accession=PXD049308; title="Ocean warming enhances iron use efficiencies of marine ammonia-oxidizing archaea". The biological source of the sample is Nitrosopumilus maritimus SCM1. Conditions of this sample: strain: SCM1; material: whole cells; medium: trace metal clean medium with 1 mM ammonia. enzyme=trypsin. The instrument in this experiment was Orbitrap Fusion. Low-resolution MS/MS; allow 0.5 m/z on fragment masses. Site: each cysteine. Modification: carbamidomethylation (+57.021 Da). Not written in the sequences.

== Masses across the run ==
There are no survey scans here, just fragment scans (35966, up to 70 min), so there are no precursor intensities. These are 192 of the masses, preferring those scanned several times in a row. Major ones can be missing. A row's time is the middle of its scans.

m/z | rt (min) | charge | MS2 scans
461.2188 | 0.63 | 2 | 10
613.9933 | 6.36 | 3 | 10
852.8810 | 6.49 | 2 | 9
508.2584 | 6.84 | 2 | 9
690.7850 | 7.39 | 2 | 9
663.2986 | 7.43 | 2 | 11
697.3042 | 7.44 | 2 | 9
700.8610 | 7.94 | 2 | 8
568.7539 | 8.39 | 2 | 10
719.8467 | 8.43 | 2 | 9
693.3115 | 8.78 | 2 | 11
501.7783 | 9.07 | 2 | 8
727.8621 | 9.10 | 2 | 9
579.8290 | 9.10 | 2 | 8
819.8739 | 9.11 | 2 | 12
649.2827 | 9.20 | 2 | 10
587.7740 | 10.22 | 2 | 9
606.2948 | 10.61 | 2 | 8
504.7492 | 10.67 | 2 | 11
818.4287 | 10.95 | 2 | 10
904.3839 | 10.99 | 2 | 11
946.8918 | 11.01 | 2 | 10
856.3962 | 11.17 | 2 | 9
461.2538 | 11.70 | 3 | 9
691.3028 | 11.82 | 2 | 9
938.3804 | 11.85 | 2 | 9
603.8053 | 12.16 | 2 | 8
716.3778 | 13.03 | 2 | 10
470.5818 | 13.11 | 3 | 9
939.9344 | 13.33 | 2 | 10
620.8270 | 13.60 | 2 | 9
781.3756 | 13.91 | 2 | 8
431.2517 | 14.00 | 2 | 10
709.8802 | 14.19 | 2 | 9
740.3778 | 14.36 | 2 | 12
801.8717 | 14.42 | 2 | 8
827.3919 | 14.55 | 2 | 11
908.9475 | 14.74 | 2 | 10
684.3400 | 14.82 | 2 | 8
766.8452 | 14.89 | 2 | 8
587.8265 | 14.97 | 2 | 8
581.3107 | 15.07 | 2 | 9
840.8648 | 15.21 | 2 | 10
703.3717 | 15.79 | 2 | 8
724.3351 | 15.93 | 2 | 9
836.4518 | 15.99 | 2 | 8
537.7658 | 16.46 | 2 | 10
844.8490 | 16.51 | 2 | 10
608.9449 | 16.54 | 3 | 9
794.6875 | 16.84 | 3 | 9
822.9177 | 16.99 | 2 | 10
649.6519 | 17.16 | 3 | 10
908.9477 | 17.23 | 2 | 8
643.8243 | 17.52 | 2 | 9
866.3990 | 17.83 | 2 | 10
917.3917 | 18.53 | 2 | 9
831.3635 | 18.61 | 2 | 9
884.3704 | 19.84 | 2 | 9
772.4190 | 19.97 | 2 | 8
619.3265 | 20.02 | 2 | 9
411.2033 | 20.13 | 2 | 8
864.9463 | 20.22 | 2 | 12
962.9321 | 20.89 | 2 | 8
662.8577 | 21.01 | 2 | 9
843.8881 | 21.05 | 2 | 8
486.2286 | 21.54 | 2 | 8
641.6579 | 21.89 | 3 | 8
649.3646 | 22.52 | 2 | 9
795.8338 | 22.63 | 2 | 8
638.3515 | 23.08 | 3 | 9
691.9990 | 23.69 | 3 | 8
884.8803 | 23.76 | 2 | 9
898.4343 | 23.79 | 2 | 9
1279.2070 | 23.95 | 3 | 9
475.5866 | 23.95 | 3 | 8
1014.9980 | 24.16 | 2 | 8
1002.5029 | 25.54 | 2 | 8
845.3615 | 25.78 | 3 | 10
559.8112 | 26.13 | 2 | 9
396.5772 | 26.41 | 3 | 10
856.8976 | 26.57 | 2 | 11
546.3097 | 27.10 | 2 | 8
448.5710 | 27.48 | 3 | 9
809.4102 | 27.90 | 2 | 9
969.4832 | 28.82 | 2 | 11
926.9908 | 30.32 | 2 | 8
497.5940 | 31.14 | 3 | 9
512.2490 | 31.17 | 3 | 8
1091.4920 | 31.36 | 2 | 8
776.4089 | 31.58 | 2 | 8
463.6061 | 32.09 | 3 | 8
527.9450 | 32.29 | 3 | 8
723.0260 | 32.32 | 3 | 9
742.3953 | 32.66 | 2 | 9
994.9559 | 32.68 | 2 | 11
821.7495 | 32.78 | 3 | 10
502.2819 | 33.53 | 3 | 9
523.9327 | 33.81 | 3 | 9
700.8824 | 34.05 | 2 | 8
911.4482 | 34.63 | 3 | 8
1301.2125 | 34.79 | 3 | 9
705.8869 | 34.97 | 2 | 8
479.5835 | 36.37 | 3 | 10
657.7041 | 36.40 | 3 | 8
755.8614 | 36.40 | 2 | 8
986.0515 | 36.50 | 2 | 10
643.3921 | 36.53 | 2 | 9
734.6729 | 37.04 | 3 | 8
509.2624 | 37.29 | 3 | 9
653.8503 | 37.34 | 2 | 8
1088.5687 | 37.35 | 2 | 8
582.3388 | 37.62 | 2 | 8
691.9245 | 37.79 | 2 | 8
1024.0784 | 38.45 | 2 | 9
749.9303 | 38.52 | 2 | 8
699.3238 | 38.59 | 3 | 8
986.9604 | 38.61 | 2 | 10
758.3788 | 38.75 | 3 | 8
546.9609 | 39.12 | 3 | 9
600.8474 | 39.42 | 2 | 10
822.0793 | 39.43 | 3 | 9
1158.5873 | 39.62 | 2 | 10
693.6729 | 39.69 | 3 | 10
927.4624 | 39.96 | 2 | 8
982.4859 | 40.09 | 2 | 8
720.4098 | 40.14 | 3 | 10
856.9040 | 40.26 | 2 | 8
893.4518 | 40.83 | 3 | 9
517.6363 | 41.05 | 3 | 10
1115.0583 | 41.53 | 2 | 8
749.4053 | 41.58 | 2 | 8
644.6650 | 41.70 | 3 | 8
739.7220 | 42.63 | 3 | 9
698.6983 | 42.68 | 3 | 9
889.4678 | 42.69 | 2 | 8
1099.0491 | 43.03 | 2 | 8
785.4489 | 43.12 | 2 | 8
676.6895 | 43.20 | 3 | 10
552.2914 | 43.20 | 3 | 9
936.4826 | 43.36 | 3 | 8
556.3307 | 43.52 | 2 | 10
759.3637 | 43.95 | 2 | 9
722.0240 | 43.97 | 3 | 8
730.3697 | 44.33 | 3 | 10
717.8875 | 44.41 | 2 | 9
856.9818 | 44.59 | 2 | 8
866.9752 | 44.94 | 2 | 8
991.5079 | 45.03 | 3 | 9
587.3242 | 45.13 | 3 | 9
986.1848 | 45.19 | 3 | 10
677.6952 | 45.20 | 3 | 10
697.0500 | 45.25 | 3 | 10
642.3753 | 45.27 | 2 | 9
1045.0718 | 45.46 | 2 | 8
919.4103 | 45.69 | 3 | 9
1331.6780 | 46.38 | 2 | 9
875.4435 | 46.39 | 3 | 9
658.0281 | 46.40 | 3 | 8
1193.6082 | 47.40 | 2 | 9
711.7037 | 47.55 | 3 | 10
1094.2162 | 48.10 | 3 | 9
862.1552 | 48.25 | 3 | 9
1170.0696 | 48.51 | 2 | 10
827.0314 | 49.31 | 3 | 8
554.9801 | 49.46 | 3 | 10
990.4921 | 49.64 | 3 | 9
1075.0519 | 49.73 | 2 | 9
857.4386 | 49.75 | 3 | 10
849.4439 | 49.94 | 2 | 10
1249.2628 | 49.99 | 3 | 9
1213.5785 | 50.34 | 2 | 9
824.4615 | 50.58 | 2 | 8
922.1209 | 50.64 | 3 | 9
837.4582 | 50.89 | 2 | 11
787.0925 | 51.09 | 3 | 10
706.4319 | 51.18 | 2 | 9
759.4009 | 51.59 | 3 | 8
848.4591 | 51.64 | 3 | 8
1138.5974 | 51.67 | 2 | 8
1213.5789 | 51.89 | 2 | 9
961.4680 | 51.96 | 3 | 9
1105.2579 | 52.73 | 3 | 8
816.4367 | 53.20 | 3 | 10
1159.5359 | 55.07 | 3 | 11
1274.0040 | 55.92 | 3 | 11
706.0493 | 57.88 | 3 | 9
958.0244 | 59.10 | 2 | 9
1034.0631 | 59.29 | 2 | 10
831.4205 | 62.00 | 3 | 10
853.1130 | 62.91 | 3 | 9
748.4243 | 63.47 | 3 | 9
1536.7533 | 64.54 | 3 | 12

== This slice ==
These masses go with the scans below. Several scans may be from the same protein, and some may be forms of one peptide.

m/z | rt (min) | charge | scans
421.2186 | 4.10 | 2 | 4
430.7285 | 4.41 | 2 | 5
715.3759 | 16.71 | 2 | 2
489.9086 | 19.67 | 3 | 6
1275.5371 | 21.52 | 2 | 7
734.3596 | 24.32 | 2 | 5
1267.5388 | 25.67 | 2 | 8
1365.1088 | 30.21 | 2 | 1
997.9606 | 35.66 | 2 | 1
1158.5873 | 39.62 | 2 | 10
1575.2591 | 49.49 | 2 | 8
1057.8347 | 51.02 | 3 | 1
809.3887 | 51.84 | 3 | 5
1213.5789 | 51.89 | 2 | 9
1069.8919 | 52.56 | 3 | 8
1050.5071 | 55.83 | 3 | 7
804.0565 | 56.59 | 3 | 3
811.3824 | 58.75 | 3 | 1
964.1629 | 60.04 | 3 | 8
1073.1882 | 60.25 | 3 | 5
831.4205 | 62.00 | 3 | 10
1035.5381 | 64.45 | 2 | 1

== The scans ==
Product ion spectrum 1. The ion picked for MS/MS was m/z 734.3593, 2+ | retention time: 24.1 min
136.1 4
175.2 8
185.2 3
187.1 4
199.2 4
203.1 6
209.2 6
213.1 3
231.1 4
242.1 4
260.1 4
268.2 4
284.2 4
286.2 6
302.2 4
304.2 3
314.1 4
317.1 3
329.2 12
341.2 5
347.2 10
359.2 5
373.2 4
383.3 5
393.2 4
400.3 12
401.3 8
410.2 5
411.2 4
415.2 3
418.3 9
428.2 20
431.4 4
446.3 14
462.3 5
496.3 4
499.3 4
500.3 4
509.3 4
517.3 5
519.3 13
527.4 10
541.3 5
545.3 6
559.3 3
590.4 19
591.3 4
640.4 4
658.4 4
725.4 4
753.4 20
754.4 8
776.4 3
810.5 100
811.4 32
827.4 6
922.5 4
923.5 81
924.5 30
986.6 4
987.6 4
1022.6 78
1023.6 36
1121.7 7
Rank 1: GSDSVVLGYAGASER [very strong]
Source protein: Uncharacterized protein (Nmar_1547, A9A4Y9)
Peak annotations:
| m/z | ion |
|---|---|
| 136.1 | Y immonium |
| 175.2 | y1 |
| 242.1 | b3-H2O |
| 260.1 | b3 |
| 286.2 | y2-H2O |
| 304.2 | y2 |
| 329.2 | b4-H2O |
| 347.2 | b4 |
| 373.2 | y3-H2O |
| 418.3 | a5 |
| 428.2 | b5-H2O |
| 446.3 | b5 |
| 462.3 | y4 |
| 517.3 | a6 |
| 519.3 | y5 |
| 527.4 | b6-H2O |
| 545.3 | b6 |
| 590.4 | y6 |
| 591.3 | y6 iso1 |
| 640.4 | b7-H2O |
| 658.4 | b7 |
| 725.4 | precursor-H2O^2 |
| 753.4 | y7 |
| 754.4 | y7 iso1 |
| 810.5 | y8 |
| 811.4 | y8 iso1 |
| 923.5 | y9 |
| 924.5 | y9 iso1 |
| 1022.6 | y10 |
| 1023.6 | y10 iso1 |
| 1121.7 | y11 |

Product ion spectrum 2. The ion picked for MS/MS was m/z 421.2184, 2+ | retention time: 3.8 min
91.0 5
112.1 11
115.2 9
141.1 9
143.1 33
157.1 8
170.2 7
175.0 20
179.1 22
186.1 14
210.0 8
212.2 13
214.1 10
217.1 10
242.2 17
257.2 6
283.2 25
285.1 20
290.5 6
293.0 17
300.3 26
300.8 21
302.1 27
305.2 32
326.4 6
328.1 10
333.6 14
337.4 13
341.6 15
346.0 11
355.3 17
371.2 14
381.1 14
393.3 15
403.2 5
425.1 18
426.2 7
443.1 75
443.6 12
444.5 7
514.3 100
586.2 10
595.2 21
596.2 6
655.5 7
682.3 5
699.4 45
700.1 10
Rank 1: AANAAPNGR [very strong]
Source protein: Uncharacterized protein (Nmar_1547, A9A4Y9)
Peak annotations:
| m/z | ion |
|---|---|
| 143.1 | b2 |
| 157.1 | y1-H2O |
| 175.0 | y1 |
| 214.1 | y2-H2O |
| 257.2 | b3 |
| 328.1 | b4 or y3-H2O |
| 346.0 | y3 |
| 371.2 | a5 |
| 443.1 | y4 |
| 514.3 | y5 |
| 682.3 | y7-NH3 |
| 699.4 | y7 |

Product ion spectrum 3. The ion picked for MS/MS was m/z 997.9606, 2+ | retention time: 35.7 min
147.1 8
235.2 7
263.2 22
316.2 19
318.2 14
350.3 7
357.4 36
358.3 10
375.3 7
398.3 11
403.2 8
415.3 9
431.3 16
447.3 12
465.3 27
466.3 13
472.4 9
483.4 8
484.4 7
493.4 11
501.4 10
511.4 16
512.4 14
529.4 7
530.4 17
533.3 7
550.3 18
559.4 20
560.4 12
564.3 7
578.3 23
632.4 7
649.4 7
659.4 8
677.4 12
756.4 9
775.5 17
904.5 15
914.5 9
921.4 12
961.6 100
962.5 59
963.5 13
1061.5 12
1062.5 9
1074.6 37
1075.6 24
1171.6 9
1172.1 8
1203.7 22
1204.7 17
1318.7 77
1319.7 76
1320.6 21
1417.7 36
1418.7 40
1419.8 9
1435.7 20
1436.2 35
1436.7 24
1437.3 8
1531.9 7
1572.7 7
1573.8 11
Rank 1: FDSDLVDEIGETDSDPIK [very strong]
Source protein: Uncharacterized protein (Nmar_1547, A9A4Y9)
Peak annotations:
| m/z | ion |
|---|---|
| 147.1 | y1 |
| 235.2 | a2 |
| 263.2 | b2 |
| 350.3 | b3 |
| 357.4 | y3 |
| 358.3 | y3 iso1 |
| 447.3 | b4-H2O |
| 465.3 | b4 |
| 472.4 | y4 |
| 550.3 | a5 |
| 559.4 | y5 |
| 578.3 | b5 |
| 649.4 | a6 |
| 659.4 | b6-H2O |
| 677.4 | b6 |
| 775.5 | y7 |
| 904.5 | y8 |
| 921.4 | b8 |
| 961.6 | y9 |
| 962.5 | y9 iso1 |
| 1074.6 | y10 |
| 1075.6 | y10 iso1 |
| 1203.7 | y11 |
| 1204.7 | y11 iso1 |
| 1318.7 | y12 |
| 1319.7 | y12 iso1 |
| 1417.7 | y13 |
| 1418.7 | b13-H2O |
| 1419.8 | b13-H2O iso1 |
| 1436.7 | b13 |

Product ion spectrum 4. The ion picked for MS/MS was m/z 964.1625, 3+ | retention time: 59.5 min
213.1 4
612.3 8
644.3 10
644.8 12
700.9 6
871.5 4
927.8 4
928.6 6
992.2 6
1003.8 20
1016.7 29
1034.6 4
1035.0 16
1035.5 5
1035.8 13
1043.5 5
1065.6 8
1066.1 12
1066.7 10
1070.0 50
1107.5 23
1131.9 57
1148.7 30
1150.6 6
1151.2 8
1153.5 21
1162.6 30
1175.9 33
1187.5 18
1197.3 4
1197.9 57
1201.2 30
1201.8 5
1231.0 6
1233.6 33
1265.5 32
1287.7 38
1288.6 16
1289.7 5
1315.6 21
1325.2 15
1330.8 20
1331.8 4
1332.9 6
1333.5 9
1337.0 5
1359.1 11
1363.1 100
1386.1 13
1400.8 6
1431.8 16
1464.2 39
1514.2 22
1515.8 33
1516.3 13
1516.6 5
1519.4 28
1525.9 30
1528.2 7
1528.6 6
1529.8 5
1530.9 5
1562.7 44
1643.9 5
Rank 1: ETGDSTGIFQIVIEIPESLSNDKLER [strong]
Source protein: Uncharacterized protein (Nmar_1547, A9A4Y9)
Peak annotations:
| m/z | ion |
|---|---|
| 213.1 | b2-H2O |
| 644.8 | y11^2 |
| 700.9 | y12^2 |
| 871.5 | y15^2 |
| 992.2 | y17^2 |
| 1043.5 | y9-H2O |
| 1065.6 | y18^2 |
| 1107.5 | b21-H2O^2 or b21-NH3^2 |
| 1150.6 | y20^2 |
| 1201.2 | y21^2 |
| 1287.7 | y11 |
| 1288.6 | y11 iso1 |
| 1330.8 | y24^2 |
| 1359.1 | b25^2 |
| 1400.8 | y12 |

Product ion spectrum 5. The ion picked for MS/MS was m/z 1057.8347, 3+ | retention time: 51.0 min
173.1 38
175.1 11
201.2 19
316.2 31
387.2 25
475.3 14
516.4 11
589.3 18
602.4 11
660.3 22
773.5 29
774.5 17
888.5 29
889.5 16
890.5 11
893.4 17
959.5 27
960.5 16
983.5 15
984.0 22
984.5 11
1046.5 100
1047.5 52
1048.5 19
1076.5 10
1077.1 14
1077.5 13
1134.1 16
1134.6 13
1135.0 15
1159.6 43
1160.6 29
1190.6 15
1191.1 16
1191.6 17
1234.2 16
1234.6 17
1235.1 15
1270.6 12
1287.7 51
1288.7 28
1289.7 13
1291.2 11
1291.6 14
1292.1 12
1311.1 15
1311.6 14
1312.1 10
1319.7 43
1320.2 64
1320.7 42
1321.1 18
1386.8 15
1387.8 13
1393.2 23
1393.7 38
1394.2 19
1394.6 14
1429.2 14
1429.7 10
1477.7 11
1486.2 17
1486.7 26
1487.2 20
Rank 1: TVDAFGNSLDSVSVDQQVQISADLANGQDR + a sodium ion in place of a proton (+21.982 Da) (site open) [strong]
Source protein: Uncharacterized protein (Nmar_1547, A9A4Y9)
Peak annotations:
| m/z | ion |
|---|---|
| 173.1 | a2 |
| 175.1 | y1 |
| 201.2 | b2 |
| 316.2 | b3 |
| 387.2 | b4 |
| 475.3 | y4 |
| 516.4 | b5-H2O |
| 589.3 | y5 |
| 660.3 | y6 |
| 773.5 | y7 |
| 774.5 | y7 iso1 |
| 888.5 | y8 |
| 889.5 | y8 iso1 |
| 893.4 | b17^2 |
| 959.5 | y9 |
| 960.5 | y9 iso1 |
| 983.5 | y18^2 |
| 1046.5 | y10 |
| 1047.5 | y10 iso1 |
| 1076.5 | y20^2 |
| 1159.6 | y11 |
| 1160.6 | y11 iso1 |
| 1190.6 | y22^2 |
| 1234.2 | y23^2 |
| 1270.6 | y12-NH3 |
| 1287.7 | y12 |
| 1288.7 | y12 iso1 |
| 1291.2 | y24^2 |
| 1292.1 | b25^2 |
| 1319.7 | y25^2 |
| 1386.8 | y13 |
| 1387.8 | y13 iso1 |
| 1393.2 | y26^2 |
| 1486.2 | y28^2 |

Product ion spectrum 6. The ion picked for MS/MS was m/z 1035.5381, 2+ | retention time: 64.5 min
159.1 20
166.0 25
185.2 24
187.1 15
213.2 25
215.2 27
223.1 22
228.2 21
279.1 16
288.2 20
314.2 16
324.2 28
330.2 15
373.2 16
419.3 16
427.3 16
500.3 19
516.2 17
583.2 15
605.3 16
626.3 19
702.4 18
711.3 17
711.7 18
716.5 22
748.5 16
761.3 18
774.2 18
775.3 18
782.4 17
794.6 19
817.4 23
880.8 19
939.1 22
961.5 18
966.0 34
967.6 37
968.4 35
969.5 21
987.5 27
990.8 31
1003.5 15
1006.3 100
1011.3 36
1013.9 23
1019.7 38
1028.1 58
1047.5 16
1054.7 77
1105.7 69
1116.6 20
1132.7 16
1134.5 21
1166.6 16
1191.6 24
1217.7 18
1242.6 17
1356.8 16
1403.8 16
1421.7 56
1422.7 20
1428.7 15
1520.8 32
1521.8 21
Rank 1: LVETGTDTGIFTGEVILTGF [very strong]
Source protein: Uncharacterized protein (Nmar_1547, A9A4Y9)
Peak annotations:
| m/z | ion |
|---|---|
| 166.0 | y1 |
| 185.2 | a2 |
| 213.2 | b2 |
| 223.1 | y2 |
| 314.2 | a3 |
| 324.2 | y3 or b3-H2O |
| 419.3 | y4-H2O |
| 500.3 | b5 |
| 583.2 | b6-H2O |
| 716.5 | b7 |
| 817.4 | b8 |
| 987.5 | b10 |
| 1116.6 | b11-H2O |
| 1134.5 | b11 |
| 1421.7 | b14 |
| 1422.7 | b14 iso1 |
| 1520.8 | b15 |
| 1521.8 | b15 iso1 |

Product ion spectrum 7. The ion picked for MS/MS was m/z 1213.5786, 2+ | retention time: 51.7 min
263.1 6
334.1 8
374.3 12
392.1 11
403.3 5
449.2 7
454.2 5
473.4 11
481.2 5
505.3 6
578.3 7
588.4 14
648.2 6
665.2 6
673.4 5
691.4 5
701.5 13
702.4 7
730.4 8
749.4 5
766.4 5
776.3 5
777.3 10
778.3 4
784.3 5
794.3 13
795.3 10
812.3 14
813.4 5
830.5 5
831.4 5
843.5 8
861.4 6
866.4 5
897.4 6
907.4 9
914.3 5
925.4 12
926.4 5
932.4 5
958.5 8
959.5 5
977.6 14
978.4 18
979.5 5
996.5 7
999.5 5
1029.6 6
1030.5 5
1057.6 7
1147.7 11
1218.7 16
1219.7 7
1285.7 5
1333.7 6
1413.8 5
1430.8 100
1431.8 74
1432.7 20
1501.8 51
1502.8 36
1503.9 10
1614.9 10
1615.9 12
Rank 1: SFGEM[+15.9949]DEIAPDAGIFELDVNIK [very strong]
Source protein: Uncharacterized protein (Nmar_1547, A9A4Y9)
Peak annotations:
| m/z | ion |
|---|---|
| 374.3 | y3 |
| 403.3 | b4-H2O |
| 473.4 | y4 |
| 588.4 | y5 |
| 665.2 | b6-H2O |
| 701.5 | y6 |
| 702.4 | y6 iso1 |
| 784.3 | a7 |
| 794.3 | b7-H2O |
| 812.3 | b7 |
| 813.4 | b7 iso1 |
| 830.5 | y7 |
| 897.4 | a8 |
| 907.4 | b8-H2O |
| 925.4 | b8 |
| 926.4 | b8 iso1 |
| 977.6 | y8 |
| 978.4 | b9-H2O |
| 979.5 | b9-H2O iso1 |
| 996.5 | b9 |
| 1147.7 | y10 |
| 1218.7 | y11 |
| 1219.7 | y11 iso1 |
| 1333.7 | y12 |
| 1413.8 | y13-NH3 |
| 1430.8 | y13 |
| 1431.8 | y13 iso1 |
| 1501.8 | y14 |
| 1502.8 | y14 iso1 |
| 1614.9 | y15 |
| 1615.9 | y15 iso1 |

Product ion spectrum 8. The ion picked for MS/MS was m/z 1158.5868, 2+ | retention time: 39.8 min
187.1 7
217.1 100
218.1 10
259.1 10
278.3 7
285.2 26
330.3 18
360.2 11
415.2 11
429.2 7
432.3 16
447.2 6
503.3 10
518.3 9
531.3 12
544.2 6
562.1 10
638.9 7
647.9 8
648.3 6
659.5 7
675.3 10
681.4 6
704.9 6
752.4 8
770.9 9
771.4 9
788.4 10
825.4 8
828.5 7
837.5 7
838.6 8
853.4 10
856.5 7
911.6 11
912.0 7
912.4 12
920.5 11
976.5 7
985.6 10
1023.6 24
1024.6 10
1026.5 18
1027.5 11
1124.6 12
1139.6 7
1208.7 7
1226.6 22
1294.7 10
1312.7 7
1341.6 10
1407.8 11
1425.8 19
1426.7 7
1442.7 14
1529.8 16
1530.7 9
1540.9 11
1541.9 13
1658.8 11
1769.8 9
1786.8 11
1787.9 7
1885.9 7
Rank 1: SVFPIHATGITSTIDSTEELPT [very strong]
Source protein: Uncharacterized protein (Nmar_1547, A9A4Y9)
Peak annotations:
| m/z | ion |
|---|---|
| 187.1 | b2 |
| 217.1 | y2 |
| 330.3 | y3 |
| 544.2 | b5 |
| 647.9 | b13-H2O^2 |
| 681.4 | b6 |
| 752.4 | b7 |
| 770.9 | b15^2 |
| 825.4 | a8 |
| 853.4 | b8 |
| 1023.6 | b10 |
| 1024.6 | b10 iso1 |
| 1124.6 | b11 |
| 1294.7 | b13-H2O |
| 1312.7 | b13 |
| 1407.8 | b14-H2O |
| 1425.8 | b14 |
| 1426.7 | b14 iso1 |
| 1540.9 | b15 |
| 1541.9 | b15 iso1 |
| 1885.9 | y18 |

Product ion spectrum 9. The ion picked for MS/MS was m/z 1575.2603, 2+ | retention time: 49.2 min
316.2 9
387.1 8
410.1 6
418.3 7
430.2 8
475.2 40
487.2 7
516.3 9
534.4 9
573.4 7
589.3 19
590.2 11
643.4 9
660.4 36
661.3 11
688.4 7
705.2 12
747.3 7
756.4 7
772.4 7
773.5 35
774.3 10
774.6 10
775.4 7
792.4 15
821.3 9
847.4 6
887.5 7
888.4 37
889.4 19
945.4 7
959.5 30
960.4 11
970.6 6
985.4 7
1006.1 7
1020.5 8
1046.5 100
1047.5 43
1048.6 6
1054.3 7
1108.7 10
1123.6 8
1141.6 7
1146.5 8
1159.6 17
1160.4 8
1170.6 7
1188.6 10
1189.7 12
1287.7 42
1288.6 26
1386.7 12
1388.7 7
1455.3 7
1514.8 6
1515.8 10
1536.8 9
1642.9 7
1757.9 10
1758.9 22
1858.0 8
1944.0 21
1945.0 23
Compared with scan 5, the neutral mass is about 21.98 Da lighter. Recurring here: scan 5's y6, y7, y8, y9, y10, y11, y12 and y13.
Rank 1: TVDAFGNSLDSVSVDQQVQISADLANGQDR [very strong]
Source protein: Uncharacterized protein (Nmar_1547, A9A4Y9)
Peak annotations:
| m/z | ion |
|---|---|
| 316.2 | b3 |
| 387.1 | b4 |
| 418.3 | y3 |
| 475.2 | y4 |
| 516.3 | b5-H2O |
| 534.4 | b5 |
| 573.4 | b6-H2O |
| 589.3 | y5 |
| 643.4 | y6-NH3 |
| 660.4 | y6 |
| 661.3 | y6 iso1 |
| 688.4 | b7-NH3 |
| 705.2 | b7 |
| 756.4 | y7-NH3 |
| 773.5 | y7 |
| 792.4 | b8 |
| 887.5 | b9-H2O |
| 888.4 | y8 |
| 889.4 | y8 iso1 |
| 959.5 | y9 |
| 960.4 | y9 iso1 |
| 1020.5 | b10 |
| 1046.5 | y10 |
| 1047.5 | y10 iso1 |
| 1141.6 | y11-H2O |
| 1159.6 | y11 |
| 1160.4 | y11 iso1 |
| 1170.6 | y22-H2O^2 |
| 1188.6 | b12-H2O |
| 1189.7 | b12-NH3 |
| 1287.7 | y12 |
| 1288.6 | y12 iso1 |
| 1386.7 | y13 |
| 1514.8 | y14 |
| 1515.8 | y29-H2O^2 |
| 1642.9 | y15 |
| 1757.9 | y16 |
| 1944.0 | y18 |
| 1945.0 | y18 iso1 |

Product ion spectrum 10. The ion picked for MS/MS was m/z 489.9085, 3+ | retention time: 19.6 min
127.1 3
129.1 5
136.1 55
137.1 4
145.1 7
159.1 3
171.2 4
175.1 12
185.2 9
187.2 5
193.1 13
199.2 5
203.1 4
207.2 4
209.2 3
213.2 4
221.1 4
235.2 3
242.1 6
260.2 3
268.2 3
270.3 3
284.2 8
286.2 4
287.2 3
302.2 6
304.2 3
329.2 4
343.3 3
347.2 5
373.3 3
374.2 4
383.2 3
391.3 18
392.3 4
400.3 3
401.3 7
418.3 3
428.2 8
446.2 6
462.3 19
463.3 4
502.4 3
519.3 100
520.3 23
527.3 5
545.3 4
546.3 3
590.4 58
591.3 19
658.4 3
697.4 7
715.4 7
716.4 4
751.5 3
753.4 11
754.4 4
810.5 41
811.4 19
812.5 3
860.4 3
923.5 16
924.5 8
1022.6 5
Same neutral mass as scan 1, in a different charge state, but 5 min earlier. The peaks in common include that scan's y2, y4, y5, y6, y7, y8, y9 and y10.
Rank 1: GSDSVVLGYAGASER [very strong]
Source protein: Uncharacterized protein (Nmar_1547, A9A4Y9)
Peak annotations:
| m/z | ion |
|---|---|
| 127.1 | b2-H2O |
| 136.1 | Y immonium |
| 145.1 | b2 |
| 175.1 | y1 |
| 242.1 | b3-H2O |
| 260.2 | b3 |
| 286.2 | y2-H2O |
| 304.2 | y2 |
| 329.2 | b4-H2O |
| 347.2 | b4 |
| 373.3 | y3-H2O |
| 391.3 | y3 |
| 392.3 | y3 iso1 |
| 428.2 | b5-H2O |
| 446.2 | b5 |
| 462.3 | y4 |
| 463.3 | y4 iso1 |
| 519.3 | y5 |
| 520.3 | y5 iso1 |
| 527.3 | b6-H2O |
| 545.3 | b6 |
| 590.4 | y6 |
| 591.3 | y6 iso1 |
| 658.4 | b7 |
| 715.4 | b8 |
| 716.4 | b8 iso1 |
| 753.4 | y7 |
| 754.4 | y7 iso1 |
| 810.5 | y8 |
| 811.4 | y8 iso1 |
| 860.4 | b9-H2O |
| 923.5 | y9 |
| 924.5 | y9 iso1 |
| 1022.6 | y10 |

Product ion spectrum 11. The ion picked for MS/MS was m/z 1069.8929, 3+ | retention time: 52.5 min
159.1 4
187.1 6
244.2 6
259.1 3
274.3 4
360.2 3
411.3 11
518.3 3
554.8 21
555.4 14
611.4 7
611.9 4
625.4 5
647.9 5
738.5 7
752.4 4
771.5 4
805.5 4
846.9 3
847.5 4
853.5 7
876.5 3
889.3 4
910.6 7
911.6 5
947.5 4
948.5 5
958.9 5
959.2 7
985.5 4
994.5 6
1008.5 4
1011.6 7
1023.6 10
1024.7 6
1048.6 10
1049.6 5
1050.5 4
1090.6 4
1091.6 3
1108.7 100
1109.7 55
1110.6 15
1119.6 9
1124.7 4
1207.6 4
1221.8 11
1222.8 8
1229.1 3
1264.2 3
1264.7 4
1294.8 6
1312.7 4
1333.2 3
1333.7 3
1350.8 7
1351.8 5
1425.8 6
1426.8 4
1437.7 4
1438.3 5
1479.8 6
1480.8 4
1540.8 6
Compared with scan 8, this peptide measures about 891.50 Da heavier. Shared peaks include scan 8's b2, b7, b10, b11, b13, b14 and b15. Moved by the same mass: that scan's y2 to 1108.7 (y10 here), y3 to 1221.8 (y11 here).
Rank 1: SVFPIHATGITSTIDSTEELPTGDLTIHVR [very strong]
Source protein: Uncharacterized protein (Nmar_1547, A9A4Y9)
Peak annotations:
| m/z | ion |
|---|---|
| 159.1 | a2 |
| 187.1 | b2 |
| 274.3 | y2 |
| 411.3 | y3 |
| 554.8 | y10^2 |
| 611.4 | y11^2 |
| 625.4 | y5 |
| 738.5 | y6 |
| 752.4 | b7 |
| 805.5 | b16-H2O^2 |
| 948.5 | y17^2 |
| 1011.6 | y9 |
| 1023.6 | b10 |
| 1024.7 | b10 iso1 |
| 1108.7 | y10 |
| 1109.7 | y10 iso1 |
| 1124.7 | b11 |
| 1221.8 | y11 |
| 1222.8 | y11 iso1 |
| 1264.2 | y24^2 |
| 1294.8 | b13-H2O |
| 1312.7 | b13 |
| 1350.8 | y12 |
| 1351.8 | y12 iso1 |
| 1425.8 | b14 |
| 1426.8 | b14 iso1 |
| 1437.7 | y27^2 |
| 1479.8 | y13 |
| 1480.8 | y13 iso1 |
| 1540.8 | b15 |

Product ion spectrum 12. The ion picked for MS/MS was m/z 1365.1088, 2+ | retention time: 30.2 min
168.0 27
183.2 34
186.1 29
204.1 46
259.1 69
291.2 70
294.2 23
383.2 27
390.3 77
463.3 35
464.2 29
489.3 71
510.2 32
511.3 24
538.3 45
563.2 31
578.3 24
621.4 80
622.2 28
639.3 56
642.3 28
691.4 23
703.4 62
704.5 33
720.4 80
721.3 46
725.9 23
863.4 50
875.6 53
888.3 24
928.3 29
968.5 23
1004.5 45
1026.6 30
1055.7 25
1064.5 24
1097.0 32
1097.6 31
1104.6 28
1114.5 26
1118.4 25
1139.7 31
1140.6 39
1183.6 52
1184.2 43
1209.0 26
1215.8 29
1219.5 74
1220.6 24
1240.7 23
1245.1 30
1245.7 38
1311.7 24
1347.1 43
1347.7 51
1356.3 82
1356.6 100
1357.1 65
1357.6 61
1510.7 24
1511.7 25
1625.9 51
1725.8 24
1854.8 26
Rank 1: FTDGPASAQCN[+0.9840]SHDTLYTALDGTTGK [weak]
Source protein: Uncharacterized protein (Nmar_1547, A9A4Y9), if the peptide is right
Peak annotations:
| m/z | ion |
|---|---|
| 186.1 | y2-H2O |
| 204.1 | y2 |
| 463.3 | y5 |
| 578.3 | y6 |
| 691.4 | y7 |
| 863.4 | y9 |
| 875.6 | b9 |
| 928.3 | y17^2 |
| 1026.6 | y10 |
| 1139.7 | y11 |
| 1183.6 | y23^2 |
| 1219.5 | b12-H2O |
| 1240.7 | y12 |
| 1356.3 | precursor-H2O^2 |
| 1854.8 | y17 |

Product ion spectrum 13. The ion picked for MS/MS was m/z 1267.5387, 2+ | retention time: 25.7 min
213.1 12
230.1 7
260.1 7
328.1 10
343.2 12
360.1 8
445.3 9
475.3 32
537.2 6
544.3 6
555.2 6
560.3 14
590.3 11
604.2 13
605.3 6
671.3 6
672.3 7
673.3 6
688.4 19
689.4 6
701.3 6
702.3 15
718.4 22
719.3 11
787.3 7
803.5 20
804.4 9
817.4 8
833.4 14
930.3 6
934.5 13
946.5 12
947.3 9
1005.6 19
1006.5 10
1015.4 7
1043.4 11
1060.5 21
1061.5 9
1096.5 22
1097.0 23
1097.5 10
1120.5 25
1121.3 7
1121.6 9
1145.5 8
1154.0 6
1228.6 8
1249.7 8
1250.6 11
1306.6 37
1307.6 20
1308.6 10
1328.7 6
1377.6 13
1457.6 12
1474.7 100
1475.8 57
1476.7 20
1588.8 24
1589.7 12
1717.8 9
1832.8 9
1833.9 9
Rank 1: INDPDFDENPAGEDAMDQDNALK [very strong]
Source protein: Uncharacterized protein (Nmar_1547, A9A4Y9)
Peak annotations:
| m/z | ion |
|---|---|
| 260.1 | y2 |
| 343.2 | b3 |
| 445.3 | y4 |
| 537.2 | b5-H2O |
| 555.2 | b5 |
| 560.3 | y5 |
| 671.3 | y6-NH3 |
| 688.4 | y6 |
| 702.3 | b6 |
| 803.5 | y7 |
| 804.4 | y7 iso1 |
| 817.4 | b7 |
| 934.5 | y8 |
| 946.5 | b8 |
| 947.3 | b8 iso1 |
| 1005.6 | y9 |
| 1006.5 | y9 iso1 |
| 1043.4 | b9-NH3 |
| 1060.5 | b9 |
| 1061.5 | b9 iso1 |
| 1096.5 | y20^2 |
| 1120.5 | y10 |
| 1154.0 | y21^2 |
| 1228.6 | b11 |
| 1249.7 | y11 |
| 1306.6 | y12 |
| 1307.6 | y12 iso1 |
| 1377.6 | y13 |
| 1457.6 | y14-NH3 |
| 1474.7 | y14 |
| 1475.8 | y14 iso1 |
| 1588.8 | y15 |
| 1589.7 | y15 iso1 |
| 1717.8 | y16 |
| 1832.8 | y17 |
| 1833.9 | y17 iso1 |

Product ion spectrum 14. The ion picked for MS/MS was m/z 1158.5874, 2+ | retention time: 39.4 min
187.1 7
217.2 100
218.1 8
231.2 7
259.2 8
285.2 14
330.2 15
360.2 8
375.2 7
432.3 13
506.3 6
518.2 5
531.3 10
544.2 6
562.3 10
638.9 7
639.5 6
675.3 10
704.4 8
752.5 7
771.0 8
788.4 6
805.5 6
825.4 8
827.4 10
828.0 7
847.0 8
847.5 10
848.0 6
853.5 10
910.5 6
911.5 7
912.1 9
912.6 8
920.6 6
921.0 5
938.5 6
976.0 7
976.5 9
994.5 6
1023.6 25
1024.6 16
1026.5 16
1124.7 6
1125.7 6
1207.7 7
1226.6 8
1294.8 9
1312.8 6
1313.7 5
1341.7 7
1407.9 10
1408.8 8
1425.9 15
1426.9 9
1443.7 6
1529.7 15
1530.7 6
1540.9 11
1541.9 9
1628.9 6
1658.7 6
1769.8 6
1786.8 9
The same precursor as scan 8 and at about the same time. Recurring here: scan 8's b10, b11, b13, b14, b15, b15^2, y2 and y3.
Rank 1: SVFPIHATGITSTIDSTEELPT [very strong]
Source protein: Uncharacterized protein (Nmar_1547, A9A4Y9)
Peak annotations:
| m/z | ion |
|---|---|
| 187.1 | b2 |
| 217.2 | y2 |
| 330.2 | y3 |
| 544.2 | b5 |
| 752.5 | b7 |
| 771.0 | b15^2 |
| 825.4 | a8 |
| 853.5 | b8 |
| 910.5 | b9 |
| 1023.6 | b10 |
| 1024.6 | b10 iso1 |
| 1124.7 | b11 |
| 1294.8 | b13-H2O |
| 1312.8 | b13 |
| 1313.7 | b13 iso1 |
| 1407.9 | b14-H2O |
| 1425.9 | b14 |
| 1426.9 | b14 iso1 |
| 1540.9 | b15 |
| 1541.9 | b15 iso1 |

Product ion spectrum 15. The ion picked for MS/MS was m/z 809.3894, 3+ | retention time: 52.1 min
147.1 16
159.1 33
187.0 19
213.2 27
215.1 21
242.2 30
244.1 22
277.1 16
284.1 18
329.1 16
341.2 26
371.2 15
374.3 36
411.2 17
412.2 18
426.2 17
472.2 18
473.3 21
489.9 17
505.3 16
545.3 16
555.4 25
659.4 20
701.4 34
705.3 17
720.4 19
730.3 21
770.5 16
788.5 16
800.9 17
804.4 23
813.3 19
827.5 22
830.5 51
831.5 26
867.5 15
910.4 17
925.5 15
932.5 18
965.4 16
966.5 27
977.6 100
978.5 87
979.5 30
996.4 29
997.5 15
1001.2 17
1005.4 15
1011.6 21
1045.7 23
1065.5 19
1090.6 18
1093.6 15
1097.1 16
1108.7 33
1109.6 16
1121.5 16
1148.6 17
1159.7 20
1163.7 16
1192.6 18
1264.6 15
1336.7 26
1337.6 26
Same neutral mass as scan 7, in a different charge state and at about the same time. Recurring here: scan 7's b8, b9, y3, y4, y6, y7 and y8.
Rank 1: SFGEM[+15.9949]DEIAPDAGIFELDVNIK [strong]
Source protein: Uncharacterized protein (Nmar_1547, A9A4Y9)
Peak annotations:
| m/z | ion |
|---|---|
| 147.1 | y1 |
| 242.2 | y2-H2O |
| 374.3 | y3 |
| 473.3 | y4 |
| 701.4 | y6 |
| 830.5 | y7 |
| 831.5 | y7 iso1 |
| 925.5 | b8 |
| 977.6 | y8 |
| 996.4 | b9 |
| 997.5 | b9 iso1 |
| 1090.6 | y9 |
| 1336.7 | b13 |
| 1337.6 | b13 iso1 |

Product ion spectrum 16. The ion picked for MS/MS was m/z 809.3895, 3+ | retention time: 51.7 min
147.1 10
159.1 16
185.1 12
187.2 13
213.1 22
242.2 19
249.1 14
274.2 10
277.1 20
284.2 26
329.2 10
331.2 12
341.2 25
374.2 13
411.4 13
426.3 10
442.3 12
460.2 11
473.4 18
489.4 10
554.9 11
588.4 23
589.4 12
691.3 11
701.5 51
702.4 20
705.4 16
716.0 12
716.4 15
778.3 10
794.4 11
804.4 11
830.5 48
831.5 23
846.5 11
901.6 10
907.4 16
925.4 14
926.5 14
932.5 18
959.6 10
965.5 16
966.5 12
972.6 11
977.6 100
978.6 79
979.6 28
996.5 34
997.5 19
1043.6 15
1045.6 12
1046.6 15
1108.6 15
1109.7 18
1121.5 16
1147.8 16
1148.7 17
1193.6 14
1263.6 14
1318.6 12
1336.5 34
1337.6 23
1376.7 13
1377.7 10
The same precursor as scan 15 and at about the same time. Shared peaks include scan 15's b9, b13, y1, y3, y4, y6, y7 and y8.
Rank 1: SFGEM[+15.9949]DEIAPDAGIFELDVNIK [very strong]
Source protein: Uncharacterized protein (Nmar_1547, A9A4Y9)
Peak annotations:
| m/z | ion |
|---|---|
| 147.1 | y1 |
| 274.2 | b3-H2O |
| 374.2 | y3 |
| 473.4 | y4 |
| 489.4 | y8^2 |
| 588.4 | y5 |
| 701.5 | y6 |
| 702.4 | y6 iso1 |
| 716.0 | y13^2 |
| 794.4 | b7-H2O |
| 830.5 | y7 |
| 831.5 | y7 iso1 |
| 907.4 | b8-H2O |
| 925.4 | b8 |
| 959.6 | y8-H2O |
| 977.6 | y8 |
| 978.6 | y8 iso1 |
| 996.5 | b9 |
| 997.5 | b9 iso1 |
| 1147.8 | y10 |
| 1318.6 | b13-H2O |
| 1336.5 | b13 |
| 1337.6 | b13 iso1 |

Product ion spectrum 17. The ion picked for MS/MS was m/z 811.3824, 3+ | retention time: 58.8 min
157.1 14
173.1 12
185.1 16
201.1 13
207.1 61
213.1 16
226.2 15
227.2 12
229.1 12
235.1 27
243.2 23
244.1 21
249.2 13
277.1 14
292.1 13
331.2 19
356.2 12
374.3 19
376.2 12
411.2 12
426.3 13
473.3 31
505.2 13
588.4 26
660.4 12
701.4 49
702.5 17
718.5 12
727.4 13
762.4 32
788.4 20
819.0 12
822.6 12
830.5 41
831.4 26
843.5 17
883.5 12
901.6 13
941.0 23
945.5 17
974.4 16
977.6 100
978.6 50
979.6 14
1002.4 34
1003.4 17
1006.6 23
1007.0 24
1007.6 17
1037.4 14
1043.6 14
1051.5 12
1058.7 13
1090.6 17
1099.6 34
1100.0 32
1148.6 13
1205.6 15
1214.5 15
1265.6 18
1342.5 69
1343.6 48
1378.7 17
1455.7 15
Rank 1: no confident match

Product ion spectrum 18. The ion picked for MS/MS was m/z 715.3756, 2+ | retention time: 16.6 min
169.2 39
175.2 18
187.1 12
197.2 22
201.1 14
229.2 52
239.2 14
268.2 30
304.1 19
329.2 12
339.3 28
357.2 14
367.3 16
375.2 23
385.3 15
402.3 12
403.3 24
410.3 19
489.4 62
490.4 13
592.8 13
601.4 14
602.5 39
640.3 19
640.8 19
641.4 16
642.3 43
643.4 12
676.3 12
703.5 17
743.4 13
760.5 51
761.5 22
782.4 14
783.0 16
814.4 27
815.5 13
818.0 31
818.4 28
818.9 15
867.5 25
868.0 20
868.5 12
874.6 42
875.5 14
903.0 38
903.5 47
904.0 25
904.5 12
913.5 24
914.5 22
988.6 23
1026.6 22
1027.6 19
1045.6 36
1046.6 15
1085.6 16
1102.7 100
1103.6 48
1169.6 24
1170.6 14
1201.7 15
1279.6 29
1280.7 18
Rank 1: IDVGGNNGTISNIR [very strong]
Source protein: Uncharacterized protein (Nmar_1547, A9A4Y9)
Peak annotations:
| m/z | ion |
|---|---|
| 175.2 | y1 |
| 201.1 | a2 |
| 229.2 | b2 |
| 357.2 | a4 |
| 367.3 | b4-H2O |
| 385.3 | b4 |
| 402.3 | y3 |
| 489.4 | y4 |
| 490.4 | y4 iso1 |
| 601.4 | y12^2 |
| 602.5 | y5 |
| 703.5 | y6 |
| 760.5 | y7 |
| 761.5 | y7 iso1 |
| 874.6 | y8 |
| 875.5 | y8 iso1 |
| 988.6 | y9 |
| 1045.6 | y10 |
| 1046.6 | y10 iso1 |
| 1085.6 | y11-NH3 |
| 1102.7 | y11 |
| 1103.6 | y11 iso1 |
| 1201.7 | y12 |

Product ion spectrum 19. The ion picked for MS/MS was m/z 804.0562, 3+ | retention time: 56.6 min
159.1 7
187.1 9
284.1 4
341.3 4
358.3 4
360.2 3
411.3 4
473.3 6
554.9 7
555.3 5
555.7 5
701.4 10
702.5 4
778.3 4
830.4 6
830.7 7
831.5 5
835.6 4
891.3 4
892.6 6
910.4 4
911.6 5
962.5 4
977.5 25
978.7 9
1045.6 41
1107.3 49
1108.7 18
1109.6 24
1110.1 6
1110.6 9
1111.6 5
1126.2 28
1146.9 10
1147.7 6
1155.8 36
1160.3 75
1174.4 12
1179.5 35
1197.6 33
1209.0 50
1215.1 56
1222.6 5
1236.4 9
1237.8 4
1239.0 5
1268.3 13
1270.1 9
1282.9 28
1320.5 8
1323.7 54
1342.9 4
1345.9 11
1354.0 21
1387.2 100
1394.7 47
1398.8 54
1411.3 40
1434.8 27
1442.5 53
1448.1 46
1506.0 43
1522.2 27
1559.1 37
Relative to scan 7, the neutral mass is about 16.00 Da lighter. Shared peaks include that scan's y4, y6, y7 and y8.
Rank 1: SFGEMDEIAPDAGIFELDVNIK [strong]
Source protein: Uncharacterized protein (Nmar_1547, A9A4Y9)
Peak annotations:
| m/z | ion |
|---|---|
| 473.3 | y4 |
| 701.4 | y6 |
| 702.5 | y6 iso1 |
| 778.3 | b7-H2O |
| 830.7 | y7 |
| 831.5 | y7 iso1 |
| 891.3 | b8-H2O |
| 962.5 | b9-H2O |
| 977.5 | y8 |
| 978.7 | y8 iso1 |
| 1174.4 | b11-H2O |
| 1320.5 | b13 |

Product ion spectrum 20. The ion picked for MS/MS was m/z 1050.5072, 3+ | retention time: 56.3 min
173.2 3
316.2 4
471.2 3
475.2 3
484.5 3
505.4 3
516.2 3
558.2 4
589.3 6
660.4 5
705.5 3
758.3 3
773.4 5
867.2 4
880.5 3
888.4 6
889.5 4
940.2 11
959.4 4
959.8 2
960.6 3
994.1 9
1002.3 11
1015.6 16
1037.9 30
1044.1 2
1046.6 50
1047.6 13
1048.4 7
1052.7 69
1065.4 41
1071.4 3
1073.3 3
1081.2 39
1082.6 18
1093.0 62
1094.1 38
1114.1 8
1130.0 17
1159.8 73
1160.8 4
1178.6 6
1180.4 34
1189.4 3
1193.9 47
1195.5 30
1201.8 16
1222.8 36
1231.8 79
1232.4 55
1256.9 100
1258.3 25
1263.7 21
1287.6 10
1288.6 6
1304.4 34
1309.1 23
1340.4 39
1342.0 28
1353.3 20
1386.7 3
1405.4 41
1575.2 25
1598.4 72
Same neutral mass as scan 9, at another charge, but 7 min later. Recurring here: scan 9's y5, y6, y7, y9, y10, y11, y12 and y13.
Rank 1: TVDAFGNSLDSVSVDQQVQISADLANGQDR [very strong]
Source protein: Uncharacterized protein (Nmar_1547, A9A4Y9)
Peak annotations:
| m/z | ion |
|---|---|
| 173.2 | a2 |
| 316.2 | b3 |
| 475.2 | y4 |
| 516.2 | b5-H2O |
| 589.3 | y5 |
| 660.4 | y6 |
| 705.5 | b7 |
| 773.4 | y7 |
| 959.4 | y9 |
| 1002.3 | b10-H2O |
| 1046.6 | y10 |
| 1047.6 | y10 iso1 |
| 1052.7 | b20^2 |
| 1065.4 | y20^2 |
| 1114.1 | y21-H2O^2 |
| 1159.8 | y11 |
| 1160.8 | y11 iso1 |
| 1178.6 | a12 |
| 1180.4 | b23-H2O^2 |
| 1222.8 | y23^2 |
| 1287.6 | y12 |
| 1288.6 | y12 iso1 |
| 1309.1 | y25^2 |
| 1386.7 | y13 |

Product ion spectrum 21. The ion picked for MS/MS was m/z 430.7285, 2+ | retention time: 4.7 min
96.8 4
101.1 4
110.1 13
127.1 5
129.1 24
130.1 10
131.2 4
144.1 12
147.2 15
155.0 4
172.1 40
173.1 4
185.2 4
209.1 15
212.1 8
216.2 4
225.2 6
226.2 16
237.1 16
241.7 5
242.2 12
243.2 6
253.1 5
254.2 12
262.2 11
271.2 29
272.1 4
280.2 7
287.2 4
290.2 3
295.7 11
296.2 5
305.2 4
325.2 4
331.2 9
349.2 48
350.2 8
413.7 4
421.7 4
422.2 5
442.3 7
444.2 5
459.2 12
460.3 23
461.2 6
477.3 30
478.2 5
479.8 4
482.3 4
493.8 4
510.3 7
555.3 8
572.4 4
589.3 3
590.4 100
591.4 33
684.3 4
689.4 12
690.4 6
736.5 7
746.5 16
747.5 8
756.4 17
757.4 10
Rank 1: NGVLQSDK [very strong]
Source protein: Uncharacterized protein (Nmar_1547, A9A4Y9)
Peak annotations:
| m/z | ion |
|---|---|
| 129.1 | y1-H2O |
| 144.1 | a2 |
| 147.2 | y1 |
| 155.0 | b2-NH3 |
| 172.1 | b2 |
| 253.1 | b3-H2O |
| 254.2 | b3-NH3 |
| 262.2 | y2 |
| 271.2 | b3 |
| 295.7 | y5^2 |
| 331.2 | y3-H2O |
| 349.2 | y3 |
| 350.2 | y3 iso1 |
| 459.2 | y4-H2O |
| 460.3 | y4-NH3 |
| 461.2 | y4-NH3 iso1 |
| 477.3 | y4 |
| 478.2 | y4 iso1 |
| 572.4 | y5-H2O |
| 590.4 | y5 |
| 591.4 | y5 iso1 |
| 689.4 | y6 |
| 690.4 | y6 iso1 |
| 746.5 | y7 |
| 747.5 | y7 iso1 |

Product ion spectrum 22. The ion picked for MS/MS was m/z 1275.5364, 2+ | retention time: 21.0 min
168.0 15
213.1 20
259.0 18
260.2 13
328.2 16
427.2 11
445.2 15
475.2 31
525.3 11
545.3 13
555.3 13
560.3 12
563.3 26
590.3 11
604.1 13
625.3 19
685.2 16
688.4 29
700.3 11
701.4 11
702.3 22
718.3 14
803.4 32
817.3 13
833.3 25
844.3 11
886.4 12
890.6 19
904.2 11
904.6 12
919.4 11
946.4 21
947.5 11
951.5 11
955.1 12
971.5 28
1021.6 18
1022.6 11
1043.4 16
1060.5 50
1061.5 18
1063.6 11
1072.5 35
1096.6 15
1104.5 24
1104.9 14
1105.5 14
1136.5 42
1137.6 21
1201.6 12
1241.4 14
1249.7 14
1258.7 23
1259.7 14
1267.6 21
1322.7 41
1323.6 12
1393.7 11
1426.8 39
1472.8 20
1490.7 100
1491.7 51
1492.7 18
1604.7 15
Relative to scan 13, the neutral mass is about 16.00 Da heavier. The peaks in common include that scan's b6, b7, b8, b9, y4, y5, y6 and y7. Shifted by that mass: scan 13's y9 to 1021.6, y10 to 1136.5, y12 to 1322.7, y13 to 1393.7, y14 to 1490.7.
Rank 1: INDPDFDENPAGEDAM[+15.9949]DQDNALK [very strong]
Source protein: Uncharacterized protein (Nmar_1547, A9A4Y9)
Peak annotations:
| m/z | ion |
|---|---|
| 445.2 | y4 |
| 555.3 | b5 |
| 560.3 | y5 |
| 688.4 | y6 |
| 702.3 | b6 |
| 803.4 | y7 |
| 817.3 | b7 |
| 946.4 | b8 |
| 947.5 | b8 iso1 |
| 1021.6 | y9 |
| 1022.6 | y9 iso1 |
| 1043.4 | b9-NH3 |
| 1060.5 | b9 |
| 1061.5 | b9 iso1 |
| 1104.5 | y20^2 |
| 1136.5 | y10 |
| 1137.6 | y10 iso1 |
| 1267.6 | b12-H2O |
| 1322.7 | y12 |
| 1323.6 | y12 iso1 |
| 1393.7 | y13 |
| 1490.7 | y14 |
| 1491.7 | y14 iso1 |
| 1604.7 | y15 |

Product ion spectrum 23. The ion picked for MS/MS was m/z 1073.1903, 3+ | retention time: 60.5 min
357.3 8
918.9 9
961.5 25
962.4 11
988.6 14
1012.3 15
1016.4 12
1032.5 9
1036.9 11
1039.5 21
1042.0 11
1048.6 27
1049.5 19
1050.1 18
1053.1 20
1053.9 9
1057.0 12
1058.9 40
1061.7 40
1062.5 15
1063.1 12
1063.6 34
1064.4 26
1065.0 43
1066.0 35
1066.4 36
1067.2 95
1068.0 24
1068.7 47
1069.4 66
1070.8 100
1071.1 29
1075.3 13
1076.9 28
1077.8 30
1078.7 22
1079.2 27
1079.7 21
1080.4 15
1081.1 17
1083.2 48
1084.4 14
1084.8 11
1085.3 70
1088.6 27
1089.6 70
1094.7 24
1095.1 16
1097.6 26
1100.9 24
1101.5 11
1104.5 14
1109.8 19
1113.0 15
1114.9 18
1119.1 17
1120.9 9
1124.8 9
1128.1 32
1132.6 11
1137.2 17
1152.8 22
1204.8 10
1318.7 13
Against scan 3, the neutral mass is about 1222.64 Da heavier. The peaks in common include that scan's y3, y9 and y12.
Rank 1: VYITIVAPDHNFDSDLVDEIGETDSDPIK [weak]
Source protein: Uncharacterized protein (Nmar_1547, A9A4Y9), if the peptide is right
Peak annotations:
| m/z | ion |
|---|---|
| 357.3 | y3 |
| 961.5 | y9 |
| 962.4 | y9 iso1 |
| 1063.6 | b19-H2O^2 |
| 1067.2 | precursor-H2O^3 |
| 1318.7 | y12 |

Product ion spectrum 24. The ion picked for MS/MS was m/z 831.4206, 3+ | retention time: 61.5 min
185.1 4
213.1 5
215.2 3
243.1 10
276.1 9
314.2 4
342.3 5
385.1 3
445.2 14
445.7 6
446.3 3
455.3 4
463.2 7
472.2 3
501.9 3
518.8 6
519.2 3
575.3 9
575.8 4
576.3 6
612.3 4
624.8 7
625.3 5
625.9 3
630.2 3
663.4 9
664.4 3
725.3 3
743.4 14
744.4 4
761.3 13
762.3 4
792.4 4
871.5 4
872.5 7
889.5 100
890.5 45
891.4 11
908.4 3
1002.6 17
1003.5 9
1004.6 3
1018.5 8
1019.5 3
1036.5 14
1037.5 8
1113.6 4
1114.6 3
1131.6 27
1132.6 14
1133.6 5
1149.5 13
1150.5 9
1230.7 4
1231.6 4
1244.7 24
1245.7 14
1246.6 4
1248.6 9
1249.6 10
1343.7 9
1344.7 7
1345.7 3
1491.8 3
Relative to scan 4, this peptide measures about 398.23 Da lighter. Shifted by that mass, divided by the ion's charge: that scan's y11 to 889.5 (y8 here), y12 to 1002.6 (y9 here), y12^2 to 501.9 (y9^2 here).
Rank 1: ETGDSTGIFQIVIEIPESLSNDK [very strong]
Source protein: Uncharacterized protein (Nmar_1547, A9A4Y9)
Peak annotations:
| m/z | ion |
|---|---|
| 213.1 | b2-H2O |
| 385.1 | b4-H2O |
| 445.2 | y4-H2O or y8^2 |
| 463.2 | y4 |
| 472.2 | b5-H2O |
| 501.9 | y9^2 |
| 575.3 | b11^2 |
| 624.8 | b12^2 |
| 630.2 | b7-H2O |
| 663.4 | y6 |
| 664.4 | y6 iso1 |
| 743.4 | b8-H2O |
| 744.4 | b8-H2O iso1 |
| 761.3 | b8 |
| 762.3 | b8 iso1 |
| 792.4 | y7 |
| 871.5 | y8-H2O |
| 872.5 | y8-NH3 |
| 889.5 | y8 |
| 890.5 | y8 iso1 |
| 908.4 | b9 |
| 1002.6 | y9 |
| 1003.5 | y9 iso1 |
| 1018.5 | b10-H2O |
| 1036.5 | b10 |
| 1037.5 | b10 iso1 |
| 1113.6 | y10-H2O |
| 1149.5 | b11 |
| 1150.5 | b11 iso1 |
| 1230.7 | b12-H2O |
| 1231.6 | b12-NH3 |
| 1244.7 | y11 |
| 1245.7 | y11 iso1 |
| 1248.6 | b12 |
| 1343.7 | y12 |

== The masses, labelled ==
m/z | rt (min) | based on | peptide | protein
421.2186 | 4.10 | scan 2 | AANAAPNGR | Uncharacterized protein (A9A4Y9)
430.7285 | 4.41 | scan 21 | NGVLQSDK | Uncharacterized protein (A9A4Y9)
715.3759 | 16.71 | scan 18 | IDVGGNNGTISNIR | Uncharacterized protein (A9A4Y9)
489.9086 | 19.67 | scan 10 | GSDSVVLGYAGASER | Uncharacterized protein (A9A4Y9)
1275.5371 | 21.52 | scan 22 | INDPDFDENPAGEDAM[+15.9949]DQDNALK | Uncharacterized protein (A9A4Y9)
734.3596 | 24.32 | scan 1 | GSDSVVLGYAGASER | Uncharacterized protein (A9A4Y9)
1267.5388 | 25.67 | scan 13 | INDPDFDENPAGEDAMDQDNALK | Uncharacterized protein (A9A4Y9)
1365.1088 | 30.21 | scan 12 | FTDGPASAQCN[+0.9840]SHDTLYTALDGTTGK (uncertain) | Uncharacterized protein (A9A4Y9), if the peptide is right
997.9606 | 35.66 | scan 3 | FDSDLVDEIGETDSDPIK | Uncharacterized protein (A9A4Y9)
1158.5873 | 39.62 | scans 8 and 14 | SVFPIHATGITSTIDSTEELPT | Uncharacterized protein (A9A4Y9)
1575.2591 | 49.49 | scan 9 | TVDAFGNSLDSVSVDQQVQISADLANGQDR | Uncharacterized protein (A9A4Y9)
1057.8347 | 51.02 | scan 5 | TVDAFGNSLDSVSVDQQVQISADLANGQDR with a sodium ion in place of a proton (+21.982 Da) (unlocalised) | Uncharacterized protein (A9A4Y9)
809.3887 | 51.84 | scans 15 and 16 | SFGEM[+15.9949]DEIAPDAGIFELDVNIK | Uncharacterized protein (A9A4Y9)
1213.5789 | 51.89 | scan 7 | SFGEM[+15.9949]DEIAPDAGIFELDVNIK | Uncharacterized protein (A9A4Y9)
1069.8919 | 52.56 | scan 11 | SVFPIHATGITSTIDSTEELPTGDLTIHVR | Uncharacterized protein (A9A4Y9)
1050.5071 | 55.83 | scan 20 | TVDAFGNSLDSVSVDQQVQISADLANGQDR | Uncharacterized protein (A9A4Y9)
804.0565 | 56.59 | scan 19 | SFGEMDEIAPDAGIFELDVNIK | Uncharacterized protein (A9A4Y9)
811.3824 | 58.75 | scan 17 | unknown | -
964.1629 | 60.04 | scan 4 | ETGDSTGIFQIVIEIPESLSNDKLER | Uncharacterized protein (A9A4Y9)
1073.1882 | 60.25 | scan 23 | VYITIVAPDHNFDSDLVDEIGETDSDPIK (uncertain) | Uncharacterized protein (A9A4Y9), if the peptide is right
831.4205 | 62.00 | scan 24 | ETGDSTGIFQIVIEIPESLSNDK | Uncharacterized protein (A9A4Y9)
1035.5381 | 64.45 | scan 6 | LVETGTDTGIFTGEVILTGF | Uncharacterized protein (A9A4Y9)

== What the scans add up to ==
- Scans 1, 2, 3, 4, 5, 6, 7, 8, 9, 10, 11, 13, 14, 15, 16, 18, 19, 20, 21, 22 and 24: 13 peptides of Uncharacterized protein (Nmar_1547, A9A4Y9). These scans cover residues 1036-1097, 1103-1117, 1121-1156, 1233-1240, 1305-1330, 1393-1410, 1423-1442 and 1631-1660 of its 1734 residues. Scans 12 and 23 may belong here too.